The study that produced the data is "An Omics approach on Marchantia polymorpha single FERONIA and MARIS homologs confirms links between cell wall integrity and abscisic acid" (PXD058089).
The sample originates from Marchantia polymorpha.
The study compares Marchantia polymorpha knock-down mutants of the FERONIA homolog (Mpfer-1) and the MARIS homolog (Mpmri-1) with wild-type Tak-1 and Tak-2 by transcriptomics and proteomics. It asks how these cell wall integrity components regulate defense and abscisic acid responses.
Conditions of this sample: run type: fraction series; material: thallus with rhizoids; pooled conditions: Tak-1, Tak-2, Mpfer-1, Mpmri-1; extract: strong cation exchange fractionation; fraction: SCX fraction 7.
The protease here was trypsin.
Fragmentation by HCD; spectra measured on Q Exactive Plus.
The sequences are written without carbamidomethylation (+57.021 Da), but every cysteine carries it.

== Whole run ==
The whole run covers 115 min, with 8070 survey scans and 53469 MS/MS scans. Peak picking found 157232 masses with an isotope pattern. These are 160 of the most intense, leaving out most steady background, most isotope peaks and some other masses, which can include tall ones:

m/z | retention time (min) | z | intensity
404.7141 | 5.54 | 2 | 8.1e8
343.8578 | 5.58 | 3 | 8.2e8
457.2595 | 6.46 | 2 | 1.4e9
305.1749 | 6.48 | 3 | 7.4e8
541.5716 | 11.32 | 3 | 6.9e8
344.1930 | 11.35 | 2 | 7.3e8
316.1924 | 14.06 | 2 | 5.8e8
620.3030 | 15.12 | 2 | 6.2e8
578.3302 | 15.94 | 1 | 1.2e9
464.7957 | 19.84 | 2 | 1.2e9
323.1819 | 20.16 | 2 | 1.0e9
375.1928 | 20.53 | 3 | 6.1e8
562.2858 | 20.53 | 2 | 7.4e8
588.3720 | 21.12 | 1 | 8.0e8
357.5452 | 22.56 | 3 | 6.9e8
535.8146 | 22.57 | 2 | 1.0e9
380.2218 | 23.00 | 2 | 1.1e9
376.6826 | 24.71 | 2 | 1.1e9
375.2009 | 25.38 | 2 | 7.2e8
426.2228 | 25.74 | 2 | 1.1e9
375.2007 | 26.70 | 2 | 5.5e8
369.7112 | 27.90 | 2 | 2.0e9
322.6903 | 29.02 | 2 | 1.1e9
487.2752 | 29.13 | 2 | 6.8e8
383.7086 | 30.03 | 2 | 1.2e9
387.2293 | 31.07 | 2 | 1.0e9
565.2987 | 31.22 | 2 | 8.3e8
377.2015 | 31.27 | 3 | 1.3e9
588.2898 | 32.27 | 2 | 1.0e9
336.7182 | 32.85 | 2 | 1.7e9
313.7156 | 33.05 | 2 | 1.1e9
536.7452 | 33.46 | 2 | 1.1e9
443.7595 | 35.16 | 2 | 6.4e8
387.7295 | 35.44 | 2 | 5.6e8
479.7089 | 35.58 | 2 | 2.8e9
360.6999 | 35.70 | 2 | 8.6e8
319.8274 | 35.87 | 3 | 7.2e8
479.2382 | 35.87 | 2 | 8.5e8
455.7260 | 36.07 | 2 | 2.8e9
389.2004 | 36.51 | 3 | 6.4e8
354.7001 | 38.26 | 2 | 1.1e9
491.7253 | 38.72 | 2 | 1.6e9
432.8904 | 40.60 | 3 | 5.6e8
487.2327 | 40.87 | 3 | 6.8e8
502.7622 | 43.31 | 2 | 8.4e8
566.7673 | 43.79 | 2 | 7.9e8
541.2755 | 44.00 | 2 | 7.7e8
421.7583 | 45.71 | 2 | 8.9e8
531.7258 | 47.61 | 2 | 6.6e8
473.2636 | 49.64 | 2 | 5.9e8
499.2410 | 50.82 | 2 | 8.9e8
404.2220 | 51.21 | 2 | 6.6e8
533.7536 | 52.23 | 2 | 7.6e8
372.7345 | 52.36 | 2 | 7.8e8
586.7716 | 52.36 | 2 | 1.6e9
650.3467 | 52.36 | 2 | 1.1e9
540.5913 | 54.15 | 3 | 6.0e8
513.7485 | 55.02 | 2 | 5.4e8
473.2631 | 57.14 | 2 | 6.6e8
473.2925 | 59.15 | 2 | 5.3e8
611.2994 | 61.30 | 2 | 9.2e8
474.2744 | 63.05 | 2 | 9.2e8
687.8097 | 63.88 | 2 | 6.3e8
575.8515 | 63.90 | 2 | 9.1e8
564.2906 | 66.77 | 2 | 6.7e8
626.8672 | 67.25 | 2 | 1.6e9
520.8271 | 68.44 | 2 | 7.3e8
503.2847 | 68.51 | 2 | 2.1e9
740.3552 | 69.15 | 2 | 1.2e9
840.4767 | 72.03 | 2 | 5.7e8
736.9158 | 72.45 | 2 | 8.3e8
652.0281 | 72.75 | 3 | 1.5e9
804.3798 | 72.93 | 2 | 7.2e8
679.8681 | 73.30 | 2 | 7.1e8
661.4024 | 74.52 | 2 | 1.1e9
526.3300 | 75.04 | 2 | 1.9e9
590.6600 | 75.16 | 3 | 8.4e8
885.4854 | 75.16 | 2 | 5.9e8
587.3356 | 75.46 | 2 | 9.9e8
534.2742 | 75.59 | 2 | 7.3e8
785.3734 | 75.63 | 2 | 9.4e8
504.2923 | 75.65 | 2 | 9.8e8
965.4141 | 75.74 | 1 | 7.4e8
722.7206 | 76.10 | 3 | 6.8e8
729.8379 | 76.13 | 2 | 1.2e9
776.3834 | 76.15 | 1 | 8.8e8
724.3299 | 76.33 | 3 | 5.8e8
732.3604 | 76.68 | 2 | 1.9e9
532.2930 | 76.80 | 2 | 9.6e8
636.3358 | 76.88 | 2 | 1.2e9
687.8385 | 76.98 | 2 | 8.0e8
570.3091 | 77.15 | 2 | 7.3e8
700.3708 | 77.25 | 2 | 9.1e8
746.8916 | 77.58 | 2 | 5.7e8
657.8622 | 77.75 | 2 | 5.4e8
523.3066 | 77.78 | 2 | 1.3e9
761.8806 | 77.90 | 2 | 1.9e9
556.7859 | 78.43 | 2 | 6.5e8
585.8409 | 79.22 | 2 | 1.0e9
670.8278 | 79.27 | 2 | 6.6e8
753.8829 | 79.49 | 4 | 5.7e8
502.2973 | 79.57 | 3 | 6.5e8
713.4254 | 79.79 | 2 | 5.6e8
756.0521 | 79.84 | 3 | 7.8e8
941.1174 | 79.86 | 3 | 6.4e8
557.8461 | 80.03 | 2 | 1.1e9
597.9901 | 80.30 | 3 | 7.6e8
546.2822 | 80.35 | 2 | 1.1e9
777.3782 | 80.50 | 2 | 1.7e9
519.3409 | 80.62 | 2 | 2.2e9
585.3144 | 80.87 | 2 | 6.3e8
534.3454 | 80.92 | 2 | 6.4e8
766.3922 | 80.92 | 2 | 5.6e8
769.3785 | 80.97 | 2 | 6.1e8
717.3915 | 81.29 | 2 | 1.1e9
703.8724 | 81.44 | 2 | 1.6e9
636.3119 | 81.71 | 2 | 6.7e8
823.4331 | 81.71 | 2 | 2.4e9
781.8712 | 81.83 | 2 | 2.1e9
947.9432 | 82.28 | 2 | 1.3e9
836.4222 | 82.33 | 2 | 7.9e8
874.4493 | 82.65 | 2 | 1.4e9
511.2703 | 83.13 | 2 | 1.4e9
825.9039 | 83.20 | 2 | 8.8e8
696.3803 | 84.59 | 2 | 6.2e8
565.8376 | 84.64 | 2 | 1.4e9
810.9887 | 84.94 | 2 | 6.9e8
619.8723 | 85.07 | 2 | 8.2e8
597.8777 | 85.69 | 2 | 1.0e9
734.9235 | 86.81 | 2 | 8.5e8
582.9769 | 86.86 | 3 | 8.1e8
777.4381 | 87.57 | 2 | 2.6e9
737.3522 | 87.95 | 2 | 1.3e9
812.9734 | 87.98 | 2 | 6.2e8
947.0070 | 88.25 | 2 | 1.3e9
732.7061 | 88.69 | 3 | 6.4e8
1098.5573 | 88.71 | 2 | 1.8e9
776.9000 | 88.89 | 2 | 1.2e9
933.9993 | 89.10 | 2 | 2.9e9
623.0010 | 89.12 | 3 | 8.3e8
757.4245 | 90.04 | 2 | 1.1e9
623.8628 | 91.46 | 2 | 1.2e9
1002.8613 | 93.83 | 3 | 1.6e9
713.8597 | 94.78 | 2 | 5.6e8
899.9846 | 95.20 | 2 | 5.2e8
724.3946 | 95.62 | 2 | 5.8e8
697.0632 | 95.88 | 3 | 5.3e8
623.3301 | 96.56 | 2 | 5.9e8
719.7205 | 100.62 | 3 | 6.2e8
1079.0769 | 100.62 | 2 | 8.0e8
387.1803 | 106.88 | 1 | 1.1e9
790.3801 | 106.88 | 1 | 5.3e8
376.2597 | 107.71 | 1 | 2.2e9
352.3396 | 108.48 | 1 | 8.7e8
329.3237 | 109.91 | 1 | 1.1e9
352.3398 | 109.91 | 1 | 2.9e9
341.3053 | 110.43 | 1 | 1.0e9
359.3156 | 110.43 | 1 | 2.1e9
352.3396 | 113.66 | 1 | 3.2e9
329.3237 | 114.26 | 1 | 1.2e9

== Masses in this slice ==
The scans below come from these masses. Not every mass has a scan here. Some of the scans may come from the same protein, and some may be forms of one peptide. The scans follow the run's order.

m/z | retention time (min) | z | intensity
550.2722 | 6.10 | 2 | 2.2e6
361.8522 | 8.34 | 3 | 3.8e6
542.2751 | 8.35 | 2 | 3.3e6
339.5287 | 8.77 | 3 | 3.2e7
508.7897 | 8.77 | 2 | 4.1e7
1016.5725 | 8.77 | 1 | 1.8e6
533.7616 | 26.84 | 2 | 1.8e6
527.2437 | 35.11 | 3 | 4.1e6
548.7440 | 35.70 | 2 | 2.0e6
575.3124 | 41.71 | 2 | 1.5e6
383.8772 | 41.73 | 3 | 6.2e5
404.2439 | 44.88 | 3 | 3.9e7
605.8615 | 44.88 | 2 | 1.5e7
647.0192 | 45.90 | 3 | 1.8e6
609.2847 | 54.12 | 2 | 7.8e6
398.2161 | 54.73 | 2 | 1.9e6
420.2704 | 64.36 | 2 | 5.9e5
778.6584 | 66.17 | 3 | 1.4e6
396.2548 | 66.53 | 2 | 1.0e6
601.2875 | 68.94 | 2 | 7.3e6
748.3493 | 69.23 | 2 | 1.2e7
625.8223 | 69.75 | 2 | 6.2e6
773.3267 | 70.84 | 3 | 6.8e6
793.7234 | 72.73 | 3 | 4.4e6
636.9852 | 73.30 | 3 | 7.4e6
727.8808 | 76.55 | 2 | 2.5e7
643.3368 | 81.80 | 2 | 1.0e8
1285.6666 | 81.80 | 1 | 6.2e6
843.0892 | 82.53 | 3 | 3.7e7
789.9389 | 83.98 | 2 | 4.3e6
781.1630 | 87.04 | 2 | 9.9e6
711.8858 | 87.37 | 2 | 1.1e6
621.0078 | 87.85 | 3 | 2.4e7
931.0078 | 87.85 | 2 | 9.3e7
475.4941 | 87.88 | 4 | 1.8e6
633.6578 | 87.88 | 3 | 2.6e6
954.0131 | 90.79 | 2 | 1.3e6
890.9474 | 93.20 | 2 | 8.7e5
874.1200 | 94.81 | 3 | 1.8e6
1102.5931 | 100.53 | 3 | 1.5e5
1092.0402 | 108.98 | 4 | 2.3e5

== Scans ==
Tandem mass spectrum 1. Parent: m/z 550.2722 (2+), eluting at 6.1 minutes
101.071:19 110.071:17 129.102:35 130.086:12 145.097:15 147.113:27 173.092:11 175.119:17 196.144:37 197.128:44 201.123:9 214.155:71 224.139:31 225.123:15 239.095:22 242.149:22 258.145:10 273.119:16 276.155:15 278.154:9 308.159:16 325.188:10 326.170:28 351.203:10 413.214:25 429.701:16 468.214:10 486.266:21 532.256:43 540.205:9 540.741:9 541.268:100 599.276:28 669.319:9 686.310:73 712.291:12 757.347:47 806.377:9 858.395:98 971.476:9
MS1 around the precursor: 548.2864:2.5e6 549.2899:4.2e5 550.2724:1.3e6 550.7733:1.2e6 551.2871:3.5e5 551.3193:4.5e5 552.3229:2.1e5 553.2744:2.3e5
Labelled peaks:
147.113 → y1
276.155 → y2
413.214 → y3
599.276 → y5
686.310 → y6
757.347 → y7
858.395 → y8
429.701 → y8(2+)
971.476 → y9
242.149 → b2
129.102 → y1-18
130.086 → y1-17
258.145 → y2-18
224.139 → b2-18
225.123 → b2-17
325.188 → b3-18
326.170 → b3-17
669.319 → b7-18
806.377 → b8-18
468.214 → b9-18(2+)
101.071 → a1
214.155 → a2
541.268 → prec-18(2+)
145.097 → int(TA-28)
173.092 → int(TA)
110.071 → imm H
Proposed peptides:
1. QLTASGEHEK [99%]

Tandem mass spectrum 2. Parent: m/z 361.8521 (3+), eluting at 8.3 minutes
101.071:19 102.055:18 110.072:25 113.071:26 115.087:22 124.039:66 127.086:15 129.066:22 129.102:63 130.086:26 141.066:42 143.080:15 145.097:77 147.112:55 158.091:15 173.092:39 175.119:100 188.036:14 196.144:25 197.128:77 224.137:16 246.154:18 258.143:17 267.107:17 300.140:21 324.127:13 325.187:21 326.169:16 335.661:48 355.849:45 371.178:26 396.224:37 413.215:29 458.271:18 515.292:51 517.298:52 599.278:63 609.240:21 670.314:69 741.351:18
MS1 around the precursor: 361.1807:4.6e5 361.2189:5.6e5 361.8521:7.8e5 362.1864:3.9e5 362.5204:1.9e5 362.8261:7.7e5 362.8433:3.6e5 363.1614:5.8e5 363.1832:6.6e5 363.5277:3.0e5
Labelled peaks:
147.112 → y1
413.215 → y3
599.278 → y5
300.140 → y5(2+)
670.314 → y6
335.661 → y6(2+)
741.351 → y7
371.178 → y7(2+)
129.102 → y1-18
130.086 → y1-17
258.143 → y2-18
224.137 → b2-18
325.187 → b3-18
326.169 → b3-17
396.224 → b4-18
101.071 → a1
355.849 → prec-18(3+)
115.087 → int(AA-28)
129.066 → int(AG)
143.080 → int(AA)
145.097 → int(TA-28)
173.092 → int(TA)
267.107 → int(EH)
324.127 → int(GEH)
102.055 → imm E
110.072 → imm H
Proposed peptides:
1. QLTAAGEHEK [99%]

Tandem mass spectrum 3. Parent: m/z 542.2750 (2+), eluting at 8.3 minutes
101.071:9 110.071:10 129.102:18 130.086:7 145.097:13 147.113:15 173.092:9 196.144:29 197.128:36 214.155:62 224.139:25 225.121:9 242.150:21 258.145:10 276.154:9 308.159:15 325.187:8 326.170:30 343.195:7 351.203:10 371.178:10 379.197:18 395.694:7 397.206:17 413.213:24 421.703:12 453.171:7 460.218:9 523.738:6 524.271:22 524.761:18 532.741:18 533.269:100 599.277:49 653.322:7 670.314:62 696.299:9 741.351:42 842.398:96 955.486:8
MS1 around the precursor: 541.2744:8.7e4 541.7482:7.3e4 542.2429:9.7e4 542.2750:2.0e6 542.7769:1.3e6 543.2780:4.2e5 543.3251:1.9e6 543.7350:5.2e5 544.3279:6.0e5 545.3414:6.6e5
The same neutral mass as scan 2, at another charge and at about the same time. The peaks in common include scan 2's y1, y3, y5, y6, y7 and y7(2+).
Labelled peaks:
147.113 → y1
276.154 → y2
413.213 → y3
599.277 → y5
670.314 → y6
741.351 → y7
371.178 → y7(2+)
842.398 → y8
421.703 → y8(2+)
955.486 → y9
242.150 → b2
343.195 → b3
129.102 → y1-18
130.086 → y1-17
258.145 → y2-18
224.139 → b2-18
225.121 → b2-17
325.187 → b3-18
326.170 → b3-17
397.206 → b4-17
653.322 → b7-18
395.694 → b8-18(2+)
460.218 → b9-18(2+)
101.071 → a1
214.155 → a2
533.269 → prec-18(2+)
145.097 → int(TA-28)
173.092 → int(TA)
453.171 → int(GEHE)
110.071 → imm H
Proposed peptides:
1. QLTAAGEHEK [99%]

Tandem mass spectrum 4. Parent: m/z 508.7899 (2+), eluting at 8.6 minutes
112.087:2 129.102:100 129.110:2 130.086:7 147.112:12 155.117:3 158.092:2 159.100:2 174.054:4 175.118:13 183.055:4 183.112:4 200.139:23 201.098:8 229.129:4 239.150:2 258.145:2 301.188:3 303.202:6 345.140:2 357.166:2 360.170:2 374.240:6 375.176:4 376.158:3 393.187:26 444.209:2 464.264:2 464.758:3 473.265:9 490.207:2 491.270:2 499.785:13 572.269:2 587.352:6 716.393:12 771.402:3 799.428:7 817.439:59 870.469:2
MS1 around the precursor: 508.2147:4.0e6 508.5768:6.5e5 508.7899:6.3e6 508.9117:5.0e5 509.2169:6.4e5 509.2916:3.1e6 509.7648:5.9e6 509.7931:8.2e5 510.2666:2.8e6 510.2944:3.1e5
Labelled peaks:
147.112 → y1
303.202 → y3
374.240 → y4
587.352 → y6
716.393 → y7
817.439 → y8
473.265 → y9(2+)
200.139 → b2
301.188 → b3
771.402 → b8
870.469 → b9
129.102 → y1-18
130.086 → y1-17
799.428 → y8-18
464.264 → y9-18(2+)
464.758 → y9-17(2+)
183.112 → b2-17
499.785 → prec-18(2+)
345.140 → int(TEN)
444.209 → int(TENV)
Proposed peptides:
1. AKTENVAGVK [99%]

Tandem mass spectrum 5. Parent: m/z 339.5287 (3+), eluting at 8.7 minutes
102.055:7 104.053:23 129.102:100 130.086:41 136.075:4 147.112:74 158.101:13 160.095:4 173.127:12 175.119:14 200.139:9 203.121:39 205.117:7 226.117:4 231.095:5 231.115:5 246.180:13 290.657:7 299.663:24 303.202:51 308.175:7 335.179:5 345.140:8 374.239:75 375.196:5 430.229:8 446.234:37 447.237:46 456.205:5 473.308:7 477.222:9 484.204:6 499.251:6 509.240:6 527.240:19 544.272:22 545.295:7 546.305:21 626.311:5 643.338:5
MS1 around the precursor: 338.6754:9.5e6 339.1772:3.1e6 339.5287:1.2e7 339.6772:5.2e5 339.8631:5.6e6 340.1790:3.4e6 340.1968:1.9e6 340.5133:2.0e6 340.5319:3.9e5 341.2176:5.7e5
Same neutral mass as scan 4, at another charge and at about the same time. The peaks in common include that scan's b2, y1, y3 and y4.
Labelled peaks:
147.112 → y1
246.180 → y2
303.202 → y3
374.239 → y4
473.308 → y5
200.139 → b2
430.229 → b4
544.272 → b5
643.338 → b6
129.102 → y1-18
130.086 → y1-17
527.240 → b5-17
626.311 → b6-17
231.095 → int(TE)
345.140 → int(TEN)
102.055 → imm E
Proposed peptides:
1. AKTENVAGVK [99%]

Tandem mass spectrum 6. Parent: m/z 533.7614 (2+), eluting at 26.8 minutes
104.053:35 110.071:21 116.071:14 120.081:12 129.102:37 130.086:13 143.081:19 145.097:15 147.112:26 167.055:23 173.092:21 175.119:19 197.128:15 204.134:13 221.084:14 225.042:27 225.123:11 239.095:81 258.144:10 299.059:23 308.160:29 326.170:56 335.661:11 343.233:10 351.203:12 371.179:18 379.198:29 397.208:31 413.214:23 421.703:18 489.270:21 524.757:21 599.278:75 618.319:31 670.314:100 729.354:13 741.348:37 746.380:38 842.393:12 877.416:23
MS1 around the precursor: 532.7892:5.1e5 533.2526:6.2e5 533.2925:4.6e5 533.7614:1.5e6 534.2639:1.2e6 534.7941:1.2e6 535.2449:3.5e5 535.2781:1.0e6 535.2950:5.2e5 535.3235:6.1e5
Relative to scan 2, this peptide measures about 17.03 Da lighter. Recurring here: scan 2's y1, y3, y5, y6, y6(2+), y7 and y7(2+).
Labelled peaks:
147.112 → y1
413.214 → y3
599.278 → y5
670.314 → y6
335.661 → y6(2+)
741.348 → y7
371.179 → y7(2+)
842.393 → y8
421.703 → y8(2+)
225.123 → b2
326.170 → b3
397.208 → b4
129.102 → y1-18
130.086 → y1-17
258.144 → y2-18
308.160 → b3-18
379.198 → b4-18
197.128 → a2
524.757 → prec-18(2+)
143.081 → int(AA)
145.097 → int(TA-28)
173.092 → int(TA)
110.071 → imm H
Proposed peptides:
1. [Gln->pyro-Glu]-QLTAAGEHEK [99%]

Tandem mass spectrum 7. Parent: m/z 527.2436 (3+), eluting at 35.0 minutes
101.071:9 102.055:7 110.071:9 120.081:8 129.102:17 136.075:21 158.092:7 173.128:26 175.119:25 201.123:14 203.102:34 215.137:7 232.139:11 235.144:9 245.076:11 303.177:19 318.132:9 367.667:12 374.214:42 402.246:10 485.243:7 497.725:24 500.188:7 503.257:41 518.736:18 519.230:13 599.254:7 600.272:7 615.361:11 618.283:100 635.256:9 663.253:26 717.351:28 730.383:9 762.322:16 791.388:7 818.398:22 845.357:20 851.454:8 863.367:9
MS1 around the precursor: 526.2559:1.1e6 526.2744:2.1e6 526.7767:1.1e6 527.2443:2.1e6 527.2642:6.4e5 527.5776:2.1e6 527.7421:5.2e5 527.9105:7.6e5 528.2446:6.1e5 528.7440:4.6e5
Labelled peaks:
175.119 → y1
232.139 → y2
303.177 → y3
374.214 → y4
503.257 → y5
618.283 → y6
717.351 → y7
818.398 → y8
500.188 → b5
663.253 → b6
762.322 → b7
863.367 → b8
158.092 → y1-17
485.243 → y5-18
600.272 → y6-18
599.254 → b6-64
845.357 → b8-18
635.256 → a6
173.128 → int(VT-28)
201.123 → int(VT)
245.076 → int(DE)
102.055 → imm E
110.071 → imm H
136.075 → imm Y
Proposed peptides:
1. AM[Oxidation]HSGYVTVDEAAGR [90%]
2. AMH[Oxidation]SGYVTVDEAAGR [5%]

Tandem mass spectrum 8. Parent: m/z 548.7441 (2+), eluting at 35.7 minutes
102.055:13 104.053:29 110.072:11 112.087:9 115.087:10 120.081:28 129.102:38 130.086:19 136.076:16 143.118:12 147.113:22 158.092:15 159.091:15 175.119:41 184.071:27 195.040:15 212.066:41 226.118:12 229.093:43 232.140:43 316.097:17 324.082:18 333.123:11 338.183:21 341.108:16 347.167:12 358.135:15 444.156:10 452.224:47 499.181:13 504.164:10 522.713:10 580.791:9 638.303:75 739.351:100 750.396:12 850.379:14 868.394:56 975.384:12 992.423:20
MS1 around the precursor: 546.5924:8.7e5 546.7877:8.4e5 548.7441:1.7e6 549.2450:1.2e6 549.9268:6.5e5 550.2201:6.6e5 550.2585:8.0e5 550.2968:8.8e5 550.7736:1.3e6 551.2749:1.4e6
Labelled peaks:
175.119 → y1
338.183 → y2
452.224 → y3
638.303 → y4
739.351 → y5
868.394 → y6
229.093 → b2
358.135 → b3
158.092 → y1-17
850.379 → y6-18
212.066 → b2-17
341.108 → b3-17
102.055 → imm E
112.087 → imm R-17
136.076 → imm Y
159.091 → imm W
Proposed peptides:
1. NNETWNYR [99%]

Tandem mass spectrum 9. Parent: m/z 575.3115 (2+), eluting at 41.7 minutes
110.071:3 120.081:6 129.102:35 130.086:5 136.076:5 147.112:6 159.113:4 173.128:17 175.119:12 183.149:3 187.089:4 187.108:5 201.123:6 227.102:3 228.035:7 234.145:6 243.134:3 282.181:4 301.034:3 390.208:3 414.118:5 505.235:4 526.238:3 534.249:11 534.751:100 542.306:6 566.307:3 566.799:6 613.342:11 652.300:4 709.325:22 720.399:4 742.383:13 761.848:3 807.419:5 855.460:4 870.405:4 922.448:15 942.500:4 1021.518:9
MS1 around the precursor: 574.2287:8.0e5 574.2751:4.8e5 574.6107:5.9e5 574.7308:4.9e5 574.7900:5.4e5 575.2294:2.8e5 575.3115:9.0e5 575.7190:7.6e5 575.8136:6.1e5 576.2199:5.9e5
Labelled peaks:
147.112 → y1
234.145 → y2
720.399 → y6
807.419 → y7
922.448 → y8
1021.518 → y9
129.102 → y1-18
130.086 → y1-17
566.307 → prec-18(2+)
566.799 → prec-17(2+)
120.081 → imm F
Proposed peptides:
1. KVDSPEFLSK [99%]

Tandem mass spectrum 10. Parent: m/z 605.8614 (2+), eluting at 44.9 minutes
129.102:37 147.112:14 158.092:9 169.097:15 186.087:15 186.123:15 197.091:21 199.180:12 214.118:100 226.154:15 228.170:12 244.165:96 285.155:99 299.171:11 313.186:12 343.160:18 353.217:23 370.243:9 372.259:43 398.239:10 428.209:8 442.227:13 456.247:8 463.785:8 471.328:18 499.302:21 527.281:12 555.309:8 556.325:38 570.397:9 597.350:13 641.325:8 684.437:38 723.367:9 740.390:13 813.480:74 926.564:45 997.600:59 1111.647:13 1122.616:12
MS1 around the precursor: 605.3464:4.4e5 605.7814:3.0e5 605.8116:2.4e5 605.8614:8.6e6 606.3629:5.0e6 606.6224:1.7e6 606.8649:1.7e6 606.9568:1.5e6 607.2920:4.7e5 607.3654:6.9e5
Labelled peaks:
147.112 → y1
244.165 → y2
372.259 → y3
471.328 → y4
570.397 → y5
684.437 → y6
813.480 → y7
926.564 → y8
463.785 → y8(2+)
997.600 → y9
499.302 → y9(2+)
1111.647 → y10
556.325 → y10(2+)
214.118 → b2
285.155 → b3
398.239 → b4
527.281 → b5
641.325 → b6
740.390 → b7
129.102 → y1-18
226.154 → y2-18
197.091 → b2-17
723.367 → b7-17
186.123 → a2
370.243 → a4
597.350 → prec-17(2+)
158.092 → int(NA-28)
186.087 → int(NA)
228.170 → int(VK)
299.171 → int(NAL)
313.186 → int(NVV)
343.160 → int(ENV)
442.227 → int(ENVV)
456.247 → int(LENV)
Proposed peptides:
1. VNALENVVKPK [99%]

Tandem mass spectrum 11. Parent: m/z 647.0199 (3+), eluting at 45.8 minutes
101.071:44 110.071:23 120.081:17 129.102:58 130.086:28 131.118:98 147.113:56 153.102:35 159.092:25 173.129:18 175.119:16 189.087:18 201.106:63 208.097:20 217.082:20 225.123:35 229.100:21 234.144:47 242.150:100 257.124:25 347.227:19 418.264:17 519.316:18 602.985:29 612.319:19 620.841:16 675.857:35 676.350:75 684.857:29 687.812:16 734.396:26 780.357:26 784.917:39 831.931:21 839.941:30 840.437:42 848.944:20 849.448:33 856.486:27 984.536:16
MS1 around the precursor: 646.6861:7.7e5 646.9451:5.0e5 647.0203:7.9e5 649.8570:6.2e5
Labelled peaks:
147.113 → y1
234.144 → y2
347.227 → y3
418.264 → y4
519.316 → y5
856.486 → y8
984.536 → y9
620.841 → y11(2+)
684.857 → y12(2+)
734.396 → y13(2+)
784.917 → y14(2+)
848.944 → y15(2+)
242.150 → b2
129.102 → y1-18
130.086 → y1-17
612.319 → y11-17(2+)
675.857 → y12-18(2+)
676.350 → y12-17(2+)
839.941 → y15-18(2+)
840.437 → y15-17(2+)
225.123 → b2-17
257.124 → int(QQ)
101.071 → imm Q
110.071 → imm H
849.448 → y15(2+) isotope
Proposed peptides:
1. LQQTVQQQQSHLTALSK as its M+1 isotope [99%]

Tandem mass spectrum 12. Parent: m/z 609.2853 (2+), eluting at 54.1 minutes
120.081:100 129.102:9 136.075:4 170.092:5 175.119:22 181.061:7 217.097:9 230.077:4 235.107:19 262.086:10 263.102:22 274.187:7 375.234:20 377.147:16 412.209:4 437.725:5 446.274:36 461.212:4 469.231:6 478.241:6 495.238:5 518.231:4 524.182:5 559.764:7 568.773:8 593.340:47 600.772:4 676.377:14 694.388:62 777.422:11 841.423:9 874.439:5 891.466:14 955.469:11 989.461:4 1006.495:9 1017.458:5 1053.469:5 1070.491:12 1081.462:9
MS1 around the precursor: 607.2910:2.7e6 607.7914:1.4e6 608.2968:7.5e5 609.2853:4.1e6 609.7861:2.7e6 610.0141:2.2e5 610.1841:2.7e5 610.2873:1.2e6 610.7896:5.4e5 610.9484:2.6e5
Labelled peaks:
175.119 → y1
274.187 → y2
375.234 → y3
446.274 → y4
593.340 → y5
694.388 → y6
841.423 → y7
955.469 → y8
478.241 → y8(2+)
1070.491 → y9
263.102 → b2
377.147 → b3
524.182 → b4
676.377 → y6-18
777.422 → y7-64
412.209 → y7-18(2+)
891.466 → y8-64
469.231 → y8-18(2+)
1006.495 → y9-64
1053.469 → y9-17
235.107 → a2
600.772 → prec-17(2+)
230.077 → int(DN)
262.086 → int(NM[Oxidation])
120.081 → imm F
Proposed peptides:
1. FDNM[Oxidation]TFATVR [99%]

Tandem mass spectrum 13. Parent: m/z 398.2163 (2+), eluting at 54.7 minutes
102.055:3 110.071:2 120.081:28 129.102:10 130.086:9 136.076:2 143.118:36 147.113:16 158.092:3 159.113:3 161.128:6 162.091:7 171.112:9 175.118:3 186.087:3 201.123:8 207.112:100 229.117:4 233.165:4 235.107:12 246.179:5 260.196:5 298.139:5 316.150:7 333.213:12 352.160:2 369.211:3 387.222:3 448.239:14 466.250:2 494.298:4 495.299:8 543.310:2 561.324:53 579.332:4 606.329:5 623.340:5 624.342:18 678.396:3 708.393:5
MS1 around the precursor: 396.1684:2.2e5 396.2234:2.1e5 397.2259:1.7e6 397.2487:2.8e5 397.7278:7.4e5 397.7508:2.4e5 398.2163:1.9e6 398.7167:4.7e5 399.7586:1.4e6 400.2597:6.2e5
Labelled peaks:
147.113 → y1
246.179 → y2
333.213 → y3
448.239 → y4
561.324 → y5
708.393 → y6
235.107 → b2
129.102 → y1-18
130.086 → y1-17
543.310 → y5-18
207.112 → a2
201.123 → int(LD-28)
229.117 → int(LD)
298.139 → int(LDS-18)
316.150 → int(LDS)
120.081 → imm F
Proposed peptides:
1. SFLDSVK [99%]

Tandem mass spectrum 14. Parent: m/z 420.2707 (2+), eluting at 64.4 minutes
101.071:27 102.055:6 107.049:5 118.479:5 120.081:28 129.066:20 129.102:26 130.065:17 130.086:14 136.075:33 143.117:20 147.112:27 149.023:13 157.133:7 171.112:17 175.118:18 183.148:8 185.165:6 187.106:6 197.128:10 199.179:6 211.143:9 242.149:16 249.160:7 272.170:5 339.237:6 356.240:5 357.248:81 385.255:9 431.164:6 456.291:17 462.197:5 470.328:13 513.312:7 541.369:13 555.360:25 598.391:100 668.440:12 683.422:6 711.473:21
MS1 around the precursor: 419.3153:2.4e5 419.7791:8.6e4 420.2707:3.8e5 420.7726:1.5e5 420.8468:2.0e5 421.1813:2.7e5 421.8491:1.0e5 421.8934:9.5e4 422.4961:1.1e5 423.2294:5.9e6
Labelled peaks:
147.112 → y1
357.248 → y3
470.328 → y4
541.369 → y5
598.391 → y6
711.473 → y7
356.240 → y7(2+)
129.066 → b2
242.149 → b3
129.102 → y1-18
130.086 → y1-17
339.237 → y3-18
101.071 → a2
143.117 → int(LG-28)
171.112 → int(LG)
183.148 → int(LP-28)
211.143 → int(LP)
Proposed peptides:
1. GALGALPLK [99%]

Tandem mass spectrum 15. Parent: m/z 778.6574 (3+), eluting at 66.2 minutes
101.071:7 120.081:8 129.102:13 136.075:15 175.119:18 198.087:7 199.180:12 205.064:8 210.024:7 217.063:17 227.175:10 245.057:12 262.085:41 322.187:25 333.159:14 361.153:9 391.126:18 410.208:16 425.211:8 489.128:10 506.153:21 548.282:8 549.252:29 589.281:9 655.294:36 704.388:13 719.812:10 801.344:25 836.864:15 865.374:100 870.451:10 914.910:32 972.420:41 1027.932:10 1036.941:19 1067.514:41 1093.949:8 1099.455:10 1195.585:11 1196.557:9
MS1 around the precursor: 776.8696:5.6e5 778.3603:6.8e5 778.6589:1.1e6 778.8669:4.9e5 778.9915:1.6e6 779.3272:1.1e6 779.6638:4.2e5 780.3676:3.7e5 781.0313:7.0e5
Labelled peaks:
175.119 → y1
322.187 → y2
548.282 → y4
704.388 → y5
410.208 → y6(2+)
549.252 → y8(2+)
655.294 → y10(2+)
719.812 → y11(2+)
801.344 → y12(2+)
836.864 → y13(2+)
865.374 → y14(2+)
914.910 → y15(2+)
972.420 → y16(2+)
1036.941 → y17(2+)
262.085 → b2
391.126 → b3
506.153 → b4
1027.932 → y17-18(2+)
198.087 → b2-64
245.057 → b2-17
489.128 → b4-17
120.081 → imm F
136.075 → imm Y
Proposed peptides:
1. M[Oxidation]NEDVGAYEPDYDDRPEFR [99%]

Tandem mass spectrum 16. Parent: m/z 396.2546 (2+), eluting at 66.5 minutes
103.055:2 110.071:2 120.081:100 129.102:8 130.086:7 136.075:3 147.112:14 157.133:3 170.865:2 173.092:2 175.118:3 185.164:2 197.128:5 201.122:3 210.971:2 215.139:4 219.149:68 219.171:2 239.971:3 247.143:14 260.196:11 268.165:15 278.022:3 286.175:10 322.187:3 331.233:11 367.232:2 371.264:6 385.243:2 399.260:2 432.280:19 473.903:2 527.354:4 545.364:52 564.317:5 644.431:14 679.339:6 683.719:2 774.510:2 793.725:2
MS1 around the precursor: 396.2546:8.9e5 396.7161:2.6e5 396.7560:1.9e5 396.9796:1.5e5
Labelled peaks:
147.112 → y1
260.196 → y2
331.233 → y3
432.280 → y4
545.364 → y5
644.431 → y6
247.143 → b2
129.102 → y1-18
130.086 → y1-17
527.354 → y5-18
219.149 → a2
173.092 → int(TA)
197.128 → int(IT-18)
215.139 → int(IT)
268.165 → int(ITA-18)
286.175 → int(ITA)
385.243 → int(VITA)
399.260 → int(ITAL)
120.081 → imm F
Proposed peptides:
1. FVITALK [99%]

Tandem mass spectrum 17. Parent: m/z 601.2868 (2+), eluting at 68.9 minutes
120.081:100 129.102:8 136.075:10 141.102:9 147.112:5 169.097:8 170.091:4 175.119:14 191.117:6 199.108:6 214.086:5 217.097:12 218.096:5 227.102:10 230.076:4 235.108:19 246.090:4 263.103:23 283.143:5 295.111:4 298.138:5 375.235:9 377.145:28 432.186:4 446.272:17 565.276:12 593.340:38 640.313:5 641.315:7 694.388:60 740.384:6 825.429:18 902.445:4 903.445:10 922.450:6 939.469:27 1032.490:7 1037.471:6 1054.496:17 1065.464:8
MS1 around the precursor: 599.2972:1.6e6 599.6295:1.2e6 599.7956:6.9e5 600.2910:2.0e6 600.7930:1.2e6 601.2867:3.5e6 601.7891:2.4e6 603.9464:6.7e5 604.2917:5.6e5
Compared with scan 12, this peptide measures about 16.00 Da lighter. Recurring here: that scan's b2, b3, y1, y3, y4, y5 and y6. Moved by the same mass: scan 12's y7 to 825.429, y8 to 939.469, y9 to 1054.496.
Labelled peaks:
175.119 → y1
375.235 → y3
446.272 → y4
593.340 → y5
694.388 → y6
825.429 → y7
939.469 → y8
1054.496 → y9
263.103 → b2
377.145 → b3
922.450 → y8-17
1037.471 → y9-17
235.108 → a2
218.096 → int(NM-28)
230.076 → int(DN)
246.090 → int(NM)
120.081 → imm F
Proposed peptides:
1. FDNMTFATVR [99%]

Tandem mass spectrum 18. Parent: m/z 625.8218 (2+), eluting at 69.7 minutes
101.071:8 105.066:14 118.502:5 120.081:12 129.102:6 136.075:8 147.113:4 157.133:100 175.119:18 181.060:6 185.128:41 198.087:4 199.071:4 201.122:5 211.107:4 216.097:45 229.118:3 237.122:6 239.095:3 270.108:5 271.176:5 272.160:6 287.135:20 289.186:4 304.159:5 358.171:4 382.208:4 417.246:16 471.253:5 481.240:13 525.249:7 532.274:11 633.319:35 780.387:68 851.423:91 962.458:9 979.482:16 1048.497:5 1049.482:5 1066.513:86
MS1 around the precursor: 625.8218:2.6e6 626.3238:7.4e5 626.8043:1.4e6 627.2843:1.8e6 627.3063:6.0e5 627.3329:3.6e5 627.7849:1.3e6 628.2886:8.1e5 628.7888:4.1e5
Labelled peaks:
175.119 → y1
304.159 → y2
417.246 → y3
532.274 → y4
633.319 → y5
780.387 → y6
851.423 → y7
979.482 → y8
1066.513 → y9
185.128 → b2
272.160 → b3
471.253 → b5
287.135 → y2-17
962.458 → y8-17
481.240 → y8-18(2+)
1048.497 → y9-18
1049.482 → y9-17
525.249 → y9-17(2+)
382.208 → b4-18
157.133 → a2
198.087 → int(SQ-18)
201.122 → int(IS)
216.097 → int(SQ)
229.118 → int(DL)
101.071 → imm Q
120.081 → imm F
Proposed peptides:
1. AISQAFTDLER [99%]

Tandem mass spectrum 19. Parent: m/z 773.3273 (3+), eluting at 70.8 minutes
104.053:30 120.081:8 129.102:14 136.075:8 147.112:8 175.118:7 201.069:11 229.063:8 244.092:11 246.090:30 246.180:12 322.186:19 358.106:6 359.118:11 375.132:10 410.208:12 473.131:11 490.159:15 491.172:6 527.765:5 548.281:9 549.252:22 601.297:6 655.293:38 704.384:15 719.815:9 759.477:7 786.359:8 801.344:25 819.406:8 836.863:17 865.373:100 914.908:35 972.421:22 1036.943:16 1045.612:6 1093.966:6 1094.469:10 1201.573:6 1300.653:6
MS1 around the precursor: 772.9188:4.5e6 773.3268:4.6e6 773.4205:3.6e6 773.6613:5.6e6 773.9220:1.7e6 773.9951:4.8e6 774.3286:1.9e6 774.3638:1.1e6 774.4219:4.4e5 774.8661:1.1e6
Relative to scan 15, the neutral mass is about 15.99 Da lighter. Shared peaks include scan 15's y10(2+), y11(2+), y12(2+), y13(2+), y14(2+), y15(2+), y16(2+) and y17(2+). Shifted by that mass: scan 15's b2 to 246.090, b3 to 375.132, b4 to 490.159.
Labelled peaks:
175.118 → y1
322.186 → y2
548.281 → y4
704.384 → y5
819.406 → y6
410.208 → y6(2+)
549.252 → y8(2+)
655.293 → y10(2+)
719.815 → y11(2+)
801.344 → y12(2+)
836.863 → y13(2+)
865.373 → y14(2+)
914.908 → y15(2+)
972.421 → y16(2+)
1036.943 → y17(2+)
1093.966 → y18(2+)
246.090 → b2
375.132 → b3
490.159 → b4
229.063 → b2-17
358.106 → b3-17
473.131 → b4-17
244.092 → int(NE)
359.118 → int(NED)
491.172 → int(PDYD)
104.053 → imm M
120.081 → imm F
136.075 → imm Y
1094.469 → y18(2+) isotope
Proposed peptides:
1. MNEDVGAYEPDYDDRPEFR [99%]

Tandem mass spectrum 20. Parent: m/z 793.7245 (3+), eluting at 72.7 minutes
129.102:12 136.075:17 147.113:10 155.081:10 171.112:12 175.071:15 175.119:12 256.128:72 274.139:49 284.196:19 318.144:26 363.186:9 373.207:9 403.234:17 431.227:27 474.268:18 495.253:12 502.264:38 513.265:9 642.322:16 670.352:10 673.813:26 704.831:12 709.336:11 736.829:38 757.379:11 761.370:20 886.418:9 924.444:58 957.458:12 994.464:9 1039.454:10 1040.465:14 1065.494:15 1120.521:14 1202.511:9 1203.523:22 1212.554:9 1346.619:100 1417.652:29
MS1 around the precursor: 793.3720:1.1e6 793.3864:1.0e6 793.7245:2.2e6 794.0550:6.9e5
Labelled peaks:
147.113 → y1
363.186 → y3
670.352 → y6
757.379 → y7
886.418 → y8
957.458 → y9
1120.521 → y10
1346.619 → y12
673.813 → y12(2+)
1417.652 → y13
709.336 → y13(2+)
924.444 → y17(2+)
175.071 → b2
274.139 → b3
373.207 → b4
129.102 → y1-18
994.464 → y19-18(2+)
256.128 → b3-18
513.265 → b6-18
155.081 → int(PG)
318.144 → int(PGY)
431.227 → int(PGYL)
502.264 → int(PGYLA)
136.075 → imm Y
Proposed peptides:
1. SSVVGTPGYLAPEYAESGHLSEK as its M+1 isotope [99%]

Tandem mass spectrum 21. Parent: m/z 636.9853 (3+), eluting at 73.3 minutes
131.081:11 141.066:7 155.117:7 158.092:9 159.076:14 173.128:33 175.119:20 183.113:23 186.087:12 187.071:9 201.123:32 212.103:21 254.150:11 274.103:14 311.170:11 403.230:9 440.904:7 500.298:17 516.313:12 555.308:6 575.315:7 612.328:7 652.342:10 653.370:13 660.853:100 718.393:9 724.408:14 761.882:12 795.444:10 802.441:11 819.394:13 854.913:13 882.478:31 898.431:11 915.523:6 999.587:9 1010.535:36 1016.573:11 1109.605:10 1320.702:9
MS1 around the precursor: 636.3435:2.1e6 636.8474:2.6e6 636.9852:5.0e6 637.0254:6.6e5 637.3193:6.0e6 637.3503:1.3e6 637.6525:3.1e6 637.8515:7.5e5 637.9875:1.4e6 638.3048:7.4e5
Labelled peaks:
175.119 → y1
403.230 → y3
516.313 → y4
653.370 → y5
724.408 → y6
795.444 → y7
882.478 → y8
1010.535 → y9
1109.605 → y10
555.308 → y10(2+)
612.328 → y11(2+)
1320.702 → y12
660.853 → y12(2+)
761.882 → y14(2+)
819.394 → y15(2+)
854.913 → y16(2+)
898.431 → y17(2+)
201.123 → b2
158.092 → y1-17
652.342 → y12-17(2+)
183.113 → b2-18
254.150 → b3-18
173.128 → a2
131.081 → int(SA-28)
141.066 → int(SA-18)
159.076 → int(SA)
187.071 → int(AD)
212.103 → int(PN)
274.103 → int(SAD)
311.170 → int(PNV)
Proposed peptides:
1. LSADSDPNVQSAAHLLDR [99%]

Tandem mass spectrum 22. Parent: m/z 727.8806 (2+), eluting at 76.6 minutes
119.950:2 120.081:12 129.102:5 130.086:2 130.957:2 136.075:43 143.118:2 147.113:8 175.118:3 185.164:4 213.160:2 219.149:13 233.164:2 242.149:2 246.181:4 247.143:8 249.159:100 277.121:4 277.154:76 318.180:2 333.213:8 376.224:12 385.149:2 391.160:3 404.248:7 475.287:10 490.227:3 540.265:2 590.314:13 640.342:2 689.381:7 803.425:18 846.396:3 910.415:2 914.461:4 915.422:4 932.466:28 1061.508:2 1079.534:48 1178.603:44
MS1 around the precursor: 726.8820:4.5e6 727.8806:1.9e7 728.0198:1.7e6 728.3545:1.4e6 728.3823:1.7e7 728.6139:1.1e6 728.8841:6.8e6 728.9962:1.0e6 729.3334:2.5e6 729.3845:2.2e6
Labelled peaks:
147.113 → y1
246.181 → y2
333.213 → y3
404.248 → y4
475.287 → y5
590.314 → y6
689.381 → y7
803.425 → y8
932.466 → y9
1079.534 → y10
1178.603 → y11
277.154 → b2
376.224 → b3
129.102 → y1-18
130.086 → y1-17
914.461 → y9-18
249.159 → a2
185.164 → int(IV-28)
213.160 → int(IV)
219.149 → int(VF-28)
247.143 → int(VF)
391.160 → int(FEN)
490.227 → int(VFEN)
120.081 → imm F
136.075 → imm Y
Proposed peptides:
1. YIVFENVDAASVK [99%]

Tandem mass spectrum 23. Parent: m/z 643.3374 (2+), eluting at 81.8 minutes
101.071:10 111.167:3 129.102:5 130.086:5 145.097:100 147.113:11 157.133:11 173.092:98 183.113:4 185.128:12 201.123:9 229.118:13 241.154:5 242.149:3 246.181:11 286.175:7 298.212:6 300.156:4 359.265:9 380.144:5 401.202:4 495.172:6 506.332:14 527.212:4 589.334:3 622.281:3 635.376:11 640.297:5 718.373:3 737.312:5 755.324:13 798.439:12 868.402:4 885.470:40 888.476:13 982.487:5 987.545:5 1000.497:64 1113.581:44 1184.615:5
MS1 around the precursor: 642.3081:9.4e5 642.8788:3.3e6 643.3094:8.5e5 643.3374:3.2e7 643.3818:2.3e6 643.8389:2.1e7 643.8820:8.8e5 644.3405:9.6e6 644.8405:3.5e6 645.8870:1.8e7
Labelled peaks:
147.113 → y1
246.181 → y2
359.265 → y3
506.332 → y4
635.376 → y5
798.439 → y6
885.470 → y7
1000.497 → y8
1113.581 → y9
1184.615 → y10
173.092 → b2
286.175 → b3
401.202 → b4
129.102 → y1-18
130.086 → y1-17
982.487 → y8-18
145.097 → a2
157.133 → int(AL-28)
185.128 → int(AL)
201.123 → int(LD-28)
229.118 → int(LD)
300.156 → int(ALD)
380.144 → int(SYE)
495.172 → int(DSYE)
527.212 → int(SYEF)
Proposed peptides:
1. TALDSYEFLVK [99%]

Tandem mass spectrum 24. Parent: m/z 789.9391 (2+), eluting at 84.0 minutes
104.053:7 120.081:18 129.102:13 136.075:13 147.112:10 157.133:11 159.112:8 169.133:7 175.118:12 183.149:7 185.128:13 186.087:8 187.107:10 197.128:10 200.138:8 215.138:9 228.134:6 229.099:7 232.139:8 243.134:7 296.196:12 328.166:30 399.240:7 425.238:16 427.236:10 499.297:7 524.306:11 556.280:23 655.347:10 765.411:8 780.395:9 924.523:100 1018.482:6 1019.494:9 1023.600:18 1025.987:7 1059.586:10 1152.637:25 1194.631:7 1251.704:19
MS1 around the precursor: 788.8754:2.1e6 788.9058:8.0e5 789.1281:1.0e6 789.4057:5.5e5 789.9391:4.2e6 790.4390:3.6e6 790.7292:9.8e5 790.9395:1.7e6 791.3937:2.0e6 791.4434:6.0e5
Labelled peaks:
175.118 → y1
499.297 → y4
924.523 → y8
1023.600 → y9
1152.637 → y10
1251.704 → y11
229.099 → b2
328.166 → b3
427.236 → b4
556.280 → b5
655.347 → b6
399.240 → a4
169.133 → int(PV-28)
197.128 → int(PV)
200.138 → int(NL-28)
228.134 → int(NL)
296.196 → int(PVV)
425.238 → int(PVVE)
524.306 → int(PVVEV)
104.053 → imm M
Proposed peptides:
1. MPVVEVPTNLPNIR [99%]

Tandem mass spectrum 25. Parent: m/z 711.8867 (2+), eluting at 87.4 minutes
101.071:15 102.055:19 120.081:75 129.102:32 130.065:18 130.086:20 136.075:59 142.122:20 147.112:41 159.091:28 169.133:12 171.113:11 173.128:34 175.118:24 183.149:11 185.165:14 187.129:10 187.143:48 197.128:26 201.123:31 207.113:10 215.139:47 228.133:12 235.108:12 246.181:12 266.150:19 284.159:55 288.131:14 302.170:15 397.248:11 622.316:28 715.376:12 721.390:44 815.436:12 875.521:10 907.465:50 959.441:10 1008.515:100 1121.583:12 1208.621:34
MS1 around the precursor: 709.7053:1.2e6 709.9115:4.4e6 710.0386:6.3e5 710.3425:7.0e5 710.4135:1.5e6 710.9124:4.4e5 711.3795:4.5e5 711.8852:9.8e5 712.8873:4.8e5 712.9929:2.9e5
Labelled peaks:
147.112 → y1
246.181 → y2
622.316 → y5
721.390 → y6
907.465 → y7
1008.515 → y8
1121.583 → y9
1208.621 → y10
215.139 → b2
302.170 → b3
129.102 → y1-18
130.086 → y1-17
197.128 → b2-18
284.159 → b3-18
397.248 → b4-18
187.143 → a2
173.128 → int(SI-28)
201.123 → int(SI)
288.131 → int(TW)
120.081 → imm F
159.091 → imm W
Proposed peptides:
1. LTSITWVNDFVK [99%]

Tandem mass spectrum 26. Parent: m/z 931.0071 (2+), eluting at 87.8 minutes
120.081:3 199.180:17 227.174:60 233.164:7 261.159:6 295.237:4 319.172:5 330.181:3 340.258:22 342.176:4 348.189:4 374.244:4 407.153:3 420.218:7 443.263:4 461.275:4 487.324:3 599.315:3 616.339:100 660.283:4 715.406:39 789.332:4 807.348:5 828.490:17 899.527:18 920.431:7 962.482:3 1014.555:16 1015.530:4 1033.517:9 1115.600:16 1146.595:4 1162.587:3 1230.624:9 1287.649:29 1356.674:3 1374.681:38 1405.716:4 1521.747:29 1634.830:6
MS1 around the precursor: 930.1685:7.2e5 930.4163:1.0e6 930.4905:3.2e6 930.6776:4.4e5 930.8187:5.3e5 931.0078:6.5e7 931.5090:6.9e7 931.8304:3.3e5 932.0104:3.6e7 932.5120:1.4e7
Labelled peaks:
319.172 → y3
420.218 → y4
616.339 → y6
715.406 → y7
828.490 → y8
899.527 → y9
1014.555 → y10
1115.600 → y11
1230.624 → y12
1287.649 → y13
1374.681 → y14
1521.747 → y15
1634.830 → y16
227.174 → b2
340.258 → b3
487.324 → b4
962.482 → b9
1033.517 → b10
1146.595 → b11
599.315 → y6-17
1356.674 → y14-18
199.180 → a2
233.164 → int(IF-28)
261.159 → int(IF)
330.181 → int(IFS-18)
348.189 → int(IFS)
374.244 → int(LIF)
407.153 → int(FSGD)
461.275 → int(LIFS)
120.081 → imm F
Proposed peptides:
1. ILIFSGDTDAIVPVTGSR [99%]

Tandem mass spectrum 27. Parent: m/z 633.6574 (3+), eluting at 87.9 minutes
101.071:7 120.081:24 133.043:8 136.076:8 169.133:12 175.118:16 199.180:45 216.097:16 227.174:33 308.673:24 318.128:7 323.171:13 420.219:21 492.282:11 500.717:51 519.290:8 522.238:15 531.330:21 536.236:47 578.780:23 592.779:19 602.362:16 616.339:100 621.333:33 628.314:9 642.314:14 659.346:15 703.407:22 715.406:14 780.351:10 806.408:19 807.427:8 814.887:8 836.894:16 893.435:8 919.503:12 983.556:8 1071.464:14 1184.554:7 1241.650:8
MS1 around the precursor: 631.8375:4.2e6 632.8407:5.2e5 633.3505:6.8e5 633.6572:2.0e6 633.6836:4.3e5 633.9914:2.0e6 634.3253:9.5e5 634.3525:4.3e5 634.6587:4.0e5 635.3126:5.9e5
Relative to scan 26, this peptide measures about 37.95 Da heavier. Shared peaks include scan 26's b2, y4, y6 and y7. Shifted by that mass: scan 26's b10 to 1071.464, b11 to 1184.554.
Labelled peaks:
175.118 → y1
420.219 → y4
519.290 → y5
616.339 → y6
308.673 → y6(2+)
715.406 → y7
780.351 → y15(2+)
836.894 → y16(2+)
893.435 → y17(2+)
227.174 → b2
1071.464 → b10
1184.554 → b11
199.180 → a2
120.081 → imm F
Proposed peptides:
1. ILIFSGDTDAIVPVTGSR and a calcium ion in place of two protons (+37.947 Da), position not fixed by the fragments [90%]

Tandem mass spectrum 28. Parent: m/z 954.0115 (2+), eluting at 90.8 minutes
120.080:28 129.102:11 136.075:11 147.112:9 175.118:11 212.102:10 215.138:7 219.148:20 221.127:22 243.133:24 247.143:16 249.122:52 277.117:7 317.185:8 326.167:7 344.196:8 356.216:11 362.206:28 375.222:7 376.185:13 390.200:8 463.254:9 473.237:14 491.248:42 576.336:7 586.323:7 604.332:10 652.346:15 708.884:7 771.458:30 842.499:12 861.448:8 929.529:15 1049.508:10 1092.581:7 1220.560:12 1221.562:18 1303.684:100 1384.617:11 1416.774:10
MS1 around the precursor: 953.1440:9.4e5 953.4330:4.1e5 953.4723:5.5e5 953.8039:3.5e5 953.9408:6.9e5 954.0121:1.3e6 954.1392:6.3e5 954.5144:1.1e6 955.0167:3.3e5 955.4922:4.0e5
Labelled peaks:
147.112 → y1
375.222 → y3
771.458 → y7
842.499 → y8
929.529 → y9
1092.581 → y10
1303.684 → y12
652.346 → y12(2+)
1416.774 → y13
708.884 → y13(2+)
249.122 → b2
362.206 → b3
491.248 → b4
604.332 → b5
129.102 → y1-18
344.196 → b3-18
473.237 → b4-18
586.323 → b5-18
221.127 → a2
463.254 → a4
576.336 → a5
212.102 → int(PN)
215.138 → int(LE-28)
243.133 → int(LE)
356.216 → int(LEL)
390.200 → int(FLE)
120.080 → imm F
136.075 → imm Y
Proposed peptides:
1. TFLELPNYSAPSIVLDK [99%]

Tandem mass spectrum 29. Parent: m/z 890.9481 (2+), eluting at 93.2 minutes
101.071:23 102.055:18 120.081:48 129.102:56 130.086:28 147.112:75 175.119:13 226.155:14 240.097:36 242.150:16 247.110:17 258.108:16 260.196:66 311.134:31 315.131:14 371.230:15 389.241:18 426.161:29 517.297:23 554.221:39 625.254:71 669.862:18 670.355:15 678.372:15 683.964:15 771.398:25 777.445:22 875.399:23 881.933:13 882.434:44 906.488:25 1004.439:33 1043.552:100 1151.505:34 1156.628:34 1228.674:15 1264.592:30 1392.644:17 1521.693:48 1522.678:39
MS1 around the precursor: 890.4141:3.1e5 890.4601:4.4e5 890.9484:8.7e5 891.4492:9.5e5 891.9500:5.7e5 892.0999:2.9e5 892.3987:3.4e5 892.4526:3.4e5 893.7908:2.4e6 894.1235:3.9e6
Labelled peaks:
147.112 → y1
260.196 → y2
389.241 → y3
517.297 → y4
777.445 → y6
906.488 → y7
1043.552 → y8
1156.628 → y9
678.372 → y11(2+)
771.398 → y13(2+)
240.097 → b2
311.134 → b3
426.161 → b4
554.221 → b5
625.254 → b6
875.399 → b8
1004.439 → b9
1151.505 → b10
1264.592 → b11
1392.644 → b12
1521.693 → b13
129.102 → y1-18
130.086 → y1-17
371.230 → y3-18
669.862 → y11-17(2+)
881.933 → prec-18(2+)
882.434 → prec-17(2+)
242.150 → int(LQ)
258.108 → int(QE)
315.131 → int(QAD)
101.071 → imm Q
102.055 → imm E
120.081 → imm F
Proposed peptides:
1. [Gln->pyro-Glu]-QQADQALHEFLQEIK [99%]

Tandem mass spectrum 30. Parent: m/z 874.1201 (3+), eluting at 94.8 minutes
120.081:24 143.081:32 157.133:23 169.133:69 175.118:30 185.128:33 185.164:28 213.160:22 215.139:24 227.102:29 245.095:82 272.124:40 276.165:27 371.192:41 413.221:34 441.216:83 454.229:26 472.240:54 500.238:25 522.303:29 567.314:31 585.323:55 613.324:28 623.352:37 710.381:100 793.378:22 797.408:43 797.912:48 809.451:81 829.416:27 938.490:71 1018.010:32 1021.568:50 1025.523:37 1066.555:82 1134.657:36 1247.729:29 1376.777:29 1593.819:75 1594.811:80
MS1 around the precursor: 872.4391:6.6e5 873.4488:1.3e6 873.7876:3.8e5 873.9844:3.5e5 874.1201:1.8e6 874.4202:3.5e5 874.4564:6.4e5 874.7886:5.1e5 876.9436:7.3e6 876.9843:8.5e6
Labelled peaks: no assignments
Proposed peptides: unidentified
Seems to contain ions of: AAEVEILNTFQLLSAK [z=2] - b2 143.081, b3 272.124, b4 371.192, b5 500.238, y9 1021.568, y10 1134.657, y11 1247.729, y12 1376.777

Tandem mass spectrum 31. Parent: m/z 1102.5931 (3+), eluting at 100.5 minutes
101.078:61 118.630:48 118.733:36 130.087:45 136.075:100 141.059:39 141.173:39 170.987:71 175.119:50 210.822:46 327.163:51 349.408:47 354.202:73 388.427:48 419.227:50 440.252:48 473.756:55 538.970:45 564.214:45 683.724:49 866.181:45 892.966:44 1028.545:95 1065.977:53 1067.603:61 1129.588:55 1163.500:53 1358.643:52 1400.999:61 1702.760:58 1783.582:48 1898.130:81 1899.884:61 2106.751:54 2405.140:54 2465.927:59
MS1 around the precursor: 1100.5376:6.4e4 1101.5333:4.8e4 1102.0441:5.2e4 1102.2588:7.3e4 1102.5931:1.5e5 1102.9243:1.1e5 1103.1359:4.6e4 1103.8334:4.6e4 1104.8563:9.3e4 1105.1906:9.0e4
Labelled peaks: no assignments
Proposed peptides: unidentified

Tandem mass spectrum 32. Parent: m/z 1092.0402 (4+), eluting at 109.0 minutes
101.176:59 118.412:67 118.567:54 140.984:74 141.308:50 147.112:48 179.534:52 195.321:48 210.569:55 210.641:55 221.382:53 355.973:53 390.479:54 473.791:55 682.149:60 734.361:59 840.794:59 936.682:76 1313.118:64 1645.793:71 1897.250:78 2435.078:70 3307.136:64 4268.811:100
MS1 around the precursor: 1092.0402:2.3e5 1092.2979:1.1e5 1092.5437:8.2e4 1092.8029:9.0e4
Labelled peaks: no assignments
Proposed peptides: no confident match

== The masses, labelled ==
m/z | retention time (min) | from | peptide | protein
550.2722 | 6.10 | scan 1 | QLTASGEHEK | a variant or close relative of Vacuolar protein 14 C-terminal Fig4-binding domain-containing protein (A0AAF6BHN5)
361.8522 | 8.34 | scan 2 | QLTAAGEHEK | Vacuolar protein 14 C-terminal Fig4-binding domain-containing protein (A0AAF6BHN5)
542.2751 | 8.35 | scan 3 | QLTAAGEHEK | Vacuolar protein 14 C-terminal Fig4-binding domain-containing protein (A0AAF6BHN5)
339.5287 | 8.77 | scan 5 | AKTENVAGVK | V-type proton ATPase subunit D (A0AAF6AYR2)
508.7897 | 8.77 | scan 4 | AKTENVAGVK | V-type proton ATPase subunit D (A0AAF6AYR2)
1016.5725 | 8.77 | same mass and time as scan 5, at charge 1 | AKTENVAGVK | V-type proton ATPase subunit D (A0AAF6AYR2)
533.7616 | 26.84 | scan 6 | [Gln->pyro-Glu]-QLTAAGEHEK | Vacuolar protein 14 C-terminal Fig4-binding domain-containing protein (A0AAF6BHN5)
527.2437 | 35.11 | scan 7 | AM[Oxidation]HSGYVTVDEAAGR (site uncertain) | Carboxypeptidase (A0AAF6BWY5)
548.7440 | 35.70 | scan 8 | NNETWNYR | Protein translocase subunit SecA (A0A176W7D1)
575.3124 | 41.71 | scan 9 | KVDSPEFLSK | Uncharacterized protein (A0A176VLF1)
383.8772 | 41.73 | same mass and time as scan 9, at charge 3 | KVDSPEFLSK | Uncharacterized protein (A0A176VLF1)
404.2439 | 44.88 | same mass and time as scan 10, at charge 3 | VNALENVVKPK | V-type proton ATPase subunit D (A0AAF6AYR2)
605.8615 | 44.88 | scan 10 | VNALENVVKPK | V-type proton ATPase subunit D (A0AAF6AYR2)
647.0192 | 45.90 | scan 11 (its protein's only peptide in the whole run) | LQQTVQQQQSHLTALSK as its M+1 isotope | Transcription initiation factor TFIID subunit 12 domain-containing protein (A0A176W4J6) (rests on one peptide)
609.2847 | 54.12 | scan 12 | FDNM[Oxidation]TFATVR | Carboxypeptidase (A0AAF6BWY5)
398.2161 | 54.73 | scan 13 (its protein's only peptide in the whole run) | SFLDSVK | DUF676 domain-containing protein (A0A176VWS3) (rests on one peptide)
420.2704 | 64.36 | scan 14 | GALGALPLK | Carboxypeptidase (A0AAF6BWY5)
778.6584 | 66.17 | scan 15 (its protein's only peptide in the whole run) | M[Oxidation]NEDVGAYEPDYDDRPEFR | Eukaryotic translation initiation factor 3 subunit L (A0A176WBG8) (rests on one peptide)
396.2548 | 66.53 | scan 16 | FVITALK | Protein translocase subunit SecA (A0A176W7D1)
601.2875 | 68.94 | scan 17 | FDNMTFATVR | Carboxypeptidase (A0AAF6BWY5)
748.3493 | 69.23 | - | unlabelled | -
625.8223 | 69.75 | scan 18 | AISQAFTDLER | Uncharacterized protein (A0A176VLF1)
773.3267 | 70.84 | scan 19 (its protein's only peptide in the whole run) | MNEDVGAYEPDYDDRPEFR | Eukaryotic translation initiation factor 3 subunit L (A0A176WBG8) (rests on one peptide)
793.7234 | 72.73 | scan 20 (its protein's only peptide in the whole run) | SSVVGTPGYLAPEYAESGHLSEK as its M+1 isotope | Protein kinase domain-containing protein (A0A176WFX3) (rests on one peptide)
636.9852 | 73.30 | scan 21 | LSADSDPNVQSAAHLLDR | Vacuolar protein 14 C-terminal Fig4-binding domain-containing protein (A0AAF6BHN5)
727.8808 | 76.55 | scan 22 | YIVFENVDAASVK | V-type proton ATPase subunit D (A0AAF6AYR2)
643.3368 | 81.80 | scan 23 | TALDSYEFLVK | Carboxypeptidase (A0AAF6BWY5)
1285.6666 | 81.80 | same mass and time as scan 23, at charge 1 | TALDSYEFLVK | Carboxypeptidase (A0AAF6BWY5)
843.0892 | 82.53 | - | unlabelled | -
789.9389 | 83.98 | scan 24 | MPVVEVPTNLPNIR | Protein translocase subunit SecA (A0A176W7D1)
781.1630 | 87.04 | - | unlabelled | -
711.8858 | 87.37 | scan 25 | LTSITWVNDFVK | Vacuolar protein 14 C-terminal Fig4-binding domain-containing protein (A0AAF6BHN5)
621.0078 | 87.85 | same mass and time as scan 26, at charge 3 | ILIFSGDTDAIVPVTGSR | Carboxypeptidase (A0AAF6BWY5)
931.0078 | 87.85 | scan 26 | ILIFSGDTDAIVPVTGSR | Carboxypeptidase (A0AAF6BWY5)
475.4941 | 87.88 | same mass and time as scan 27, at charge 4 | ILIFSGDTDAIVPVTGSR with a calcium ion in place of two protons (+37.947 Da) (unlocalised) | Carboxypeptidase (A0AAF6BWY5)
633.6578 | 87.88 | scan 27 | ILIFSGDTDAIVPVTGSR + a calcium ion in place of two protons (+37.947 Da) (site open) | Carboxypeptidase (A0AAF6BWY5)
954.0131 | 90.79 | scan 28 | TFLELPNYSAPSIVLDK | Protein translocase subunit SecA (A0A176W7D1)
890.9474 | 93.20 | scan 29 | [Gln->pyro-Glu]-QQADQALHEFLQEIK | Vacuolar protein 14 C-terminal Fig4-binding domain-containing protein (A0AAF6BHN5)
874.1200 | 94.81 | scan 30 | unlabelled | -
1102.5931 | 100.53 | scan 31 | unlabelled | -
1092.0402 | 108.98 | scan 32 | unlabelled | -

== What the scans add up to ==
- Scans 1, 2, 3, 6, 21, 25 and 29: 5 peptides of Vacuolar protein 14 C-terminal Fig4-binding domain-containing protein (Mp_5g12640, A0AAF6BHN5) or of its close relatives.
- Scans 4, 5, 10 and 22: 3 peptides of V-type proton ATPase subunit D (Mp_3g08620, A0AAF6AYR2). These scans cover residues 83-95, 98-107 and 172-182 of its 293 residues.
- Scans 7, 12, 14, 17, 23, 26 and 27: 5 peptides of Carboxypeptidase (Mp_7g07030, A0AAF6BWY5). These scans cover residues 54-68, 160-170, 325-333, 403-420 and 450-459 of its 486 residues.
- Scans 8, 16, 24 and 28: 4 peptides of Protein translocase subunit SecA (AXG93_2175s1140, A0A176W7D1). These scans cover residues 393-399, 491-504, 667-674 and 906-922 of its 1103 residues.
- Scans 9 and 18: 2 peptides of Uncharacterized protein (AXG93_872s1210, A0A176VLF1). These scans cover residues 92-101 and 203-213 of its 266 residues.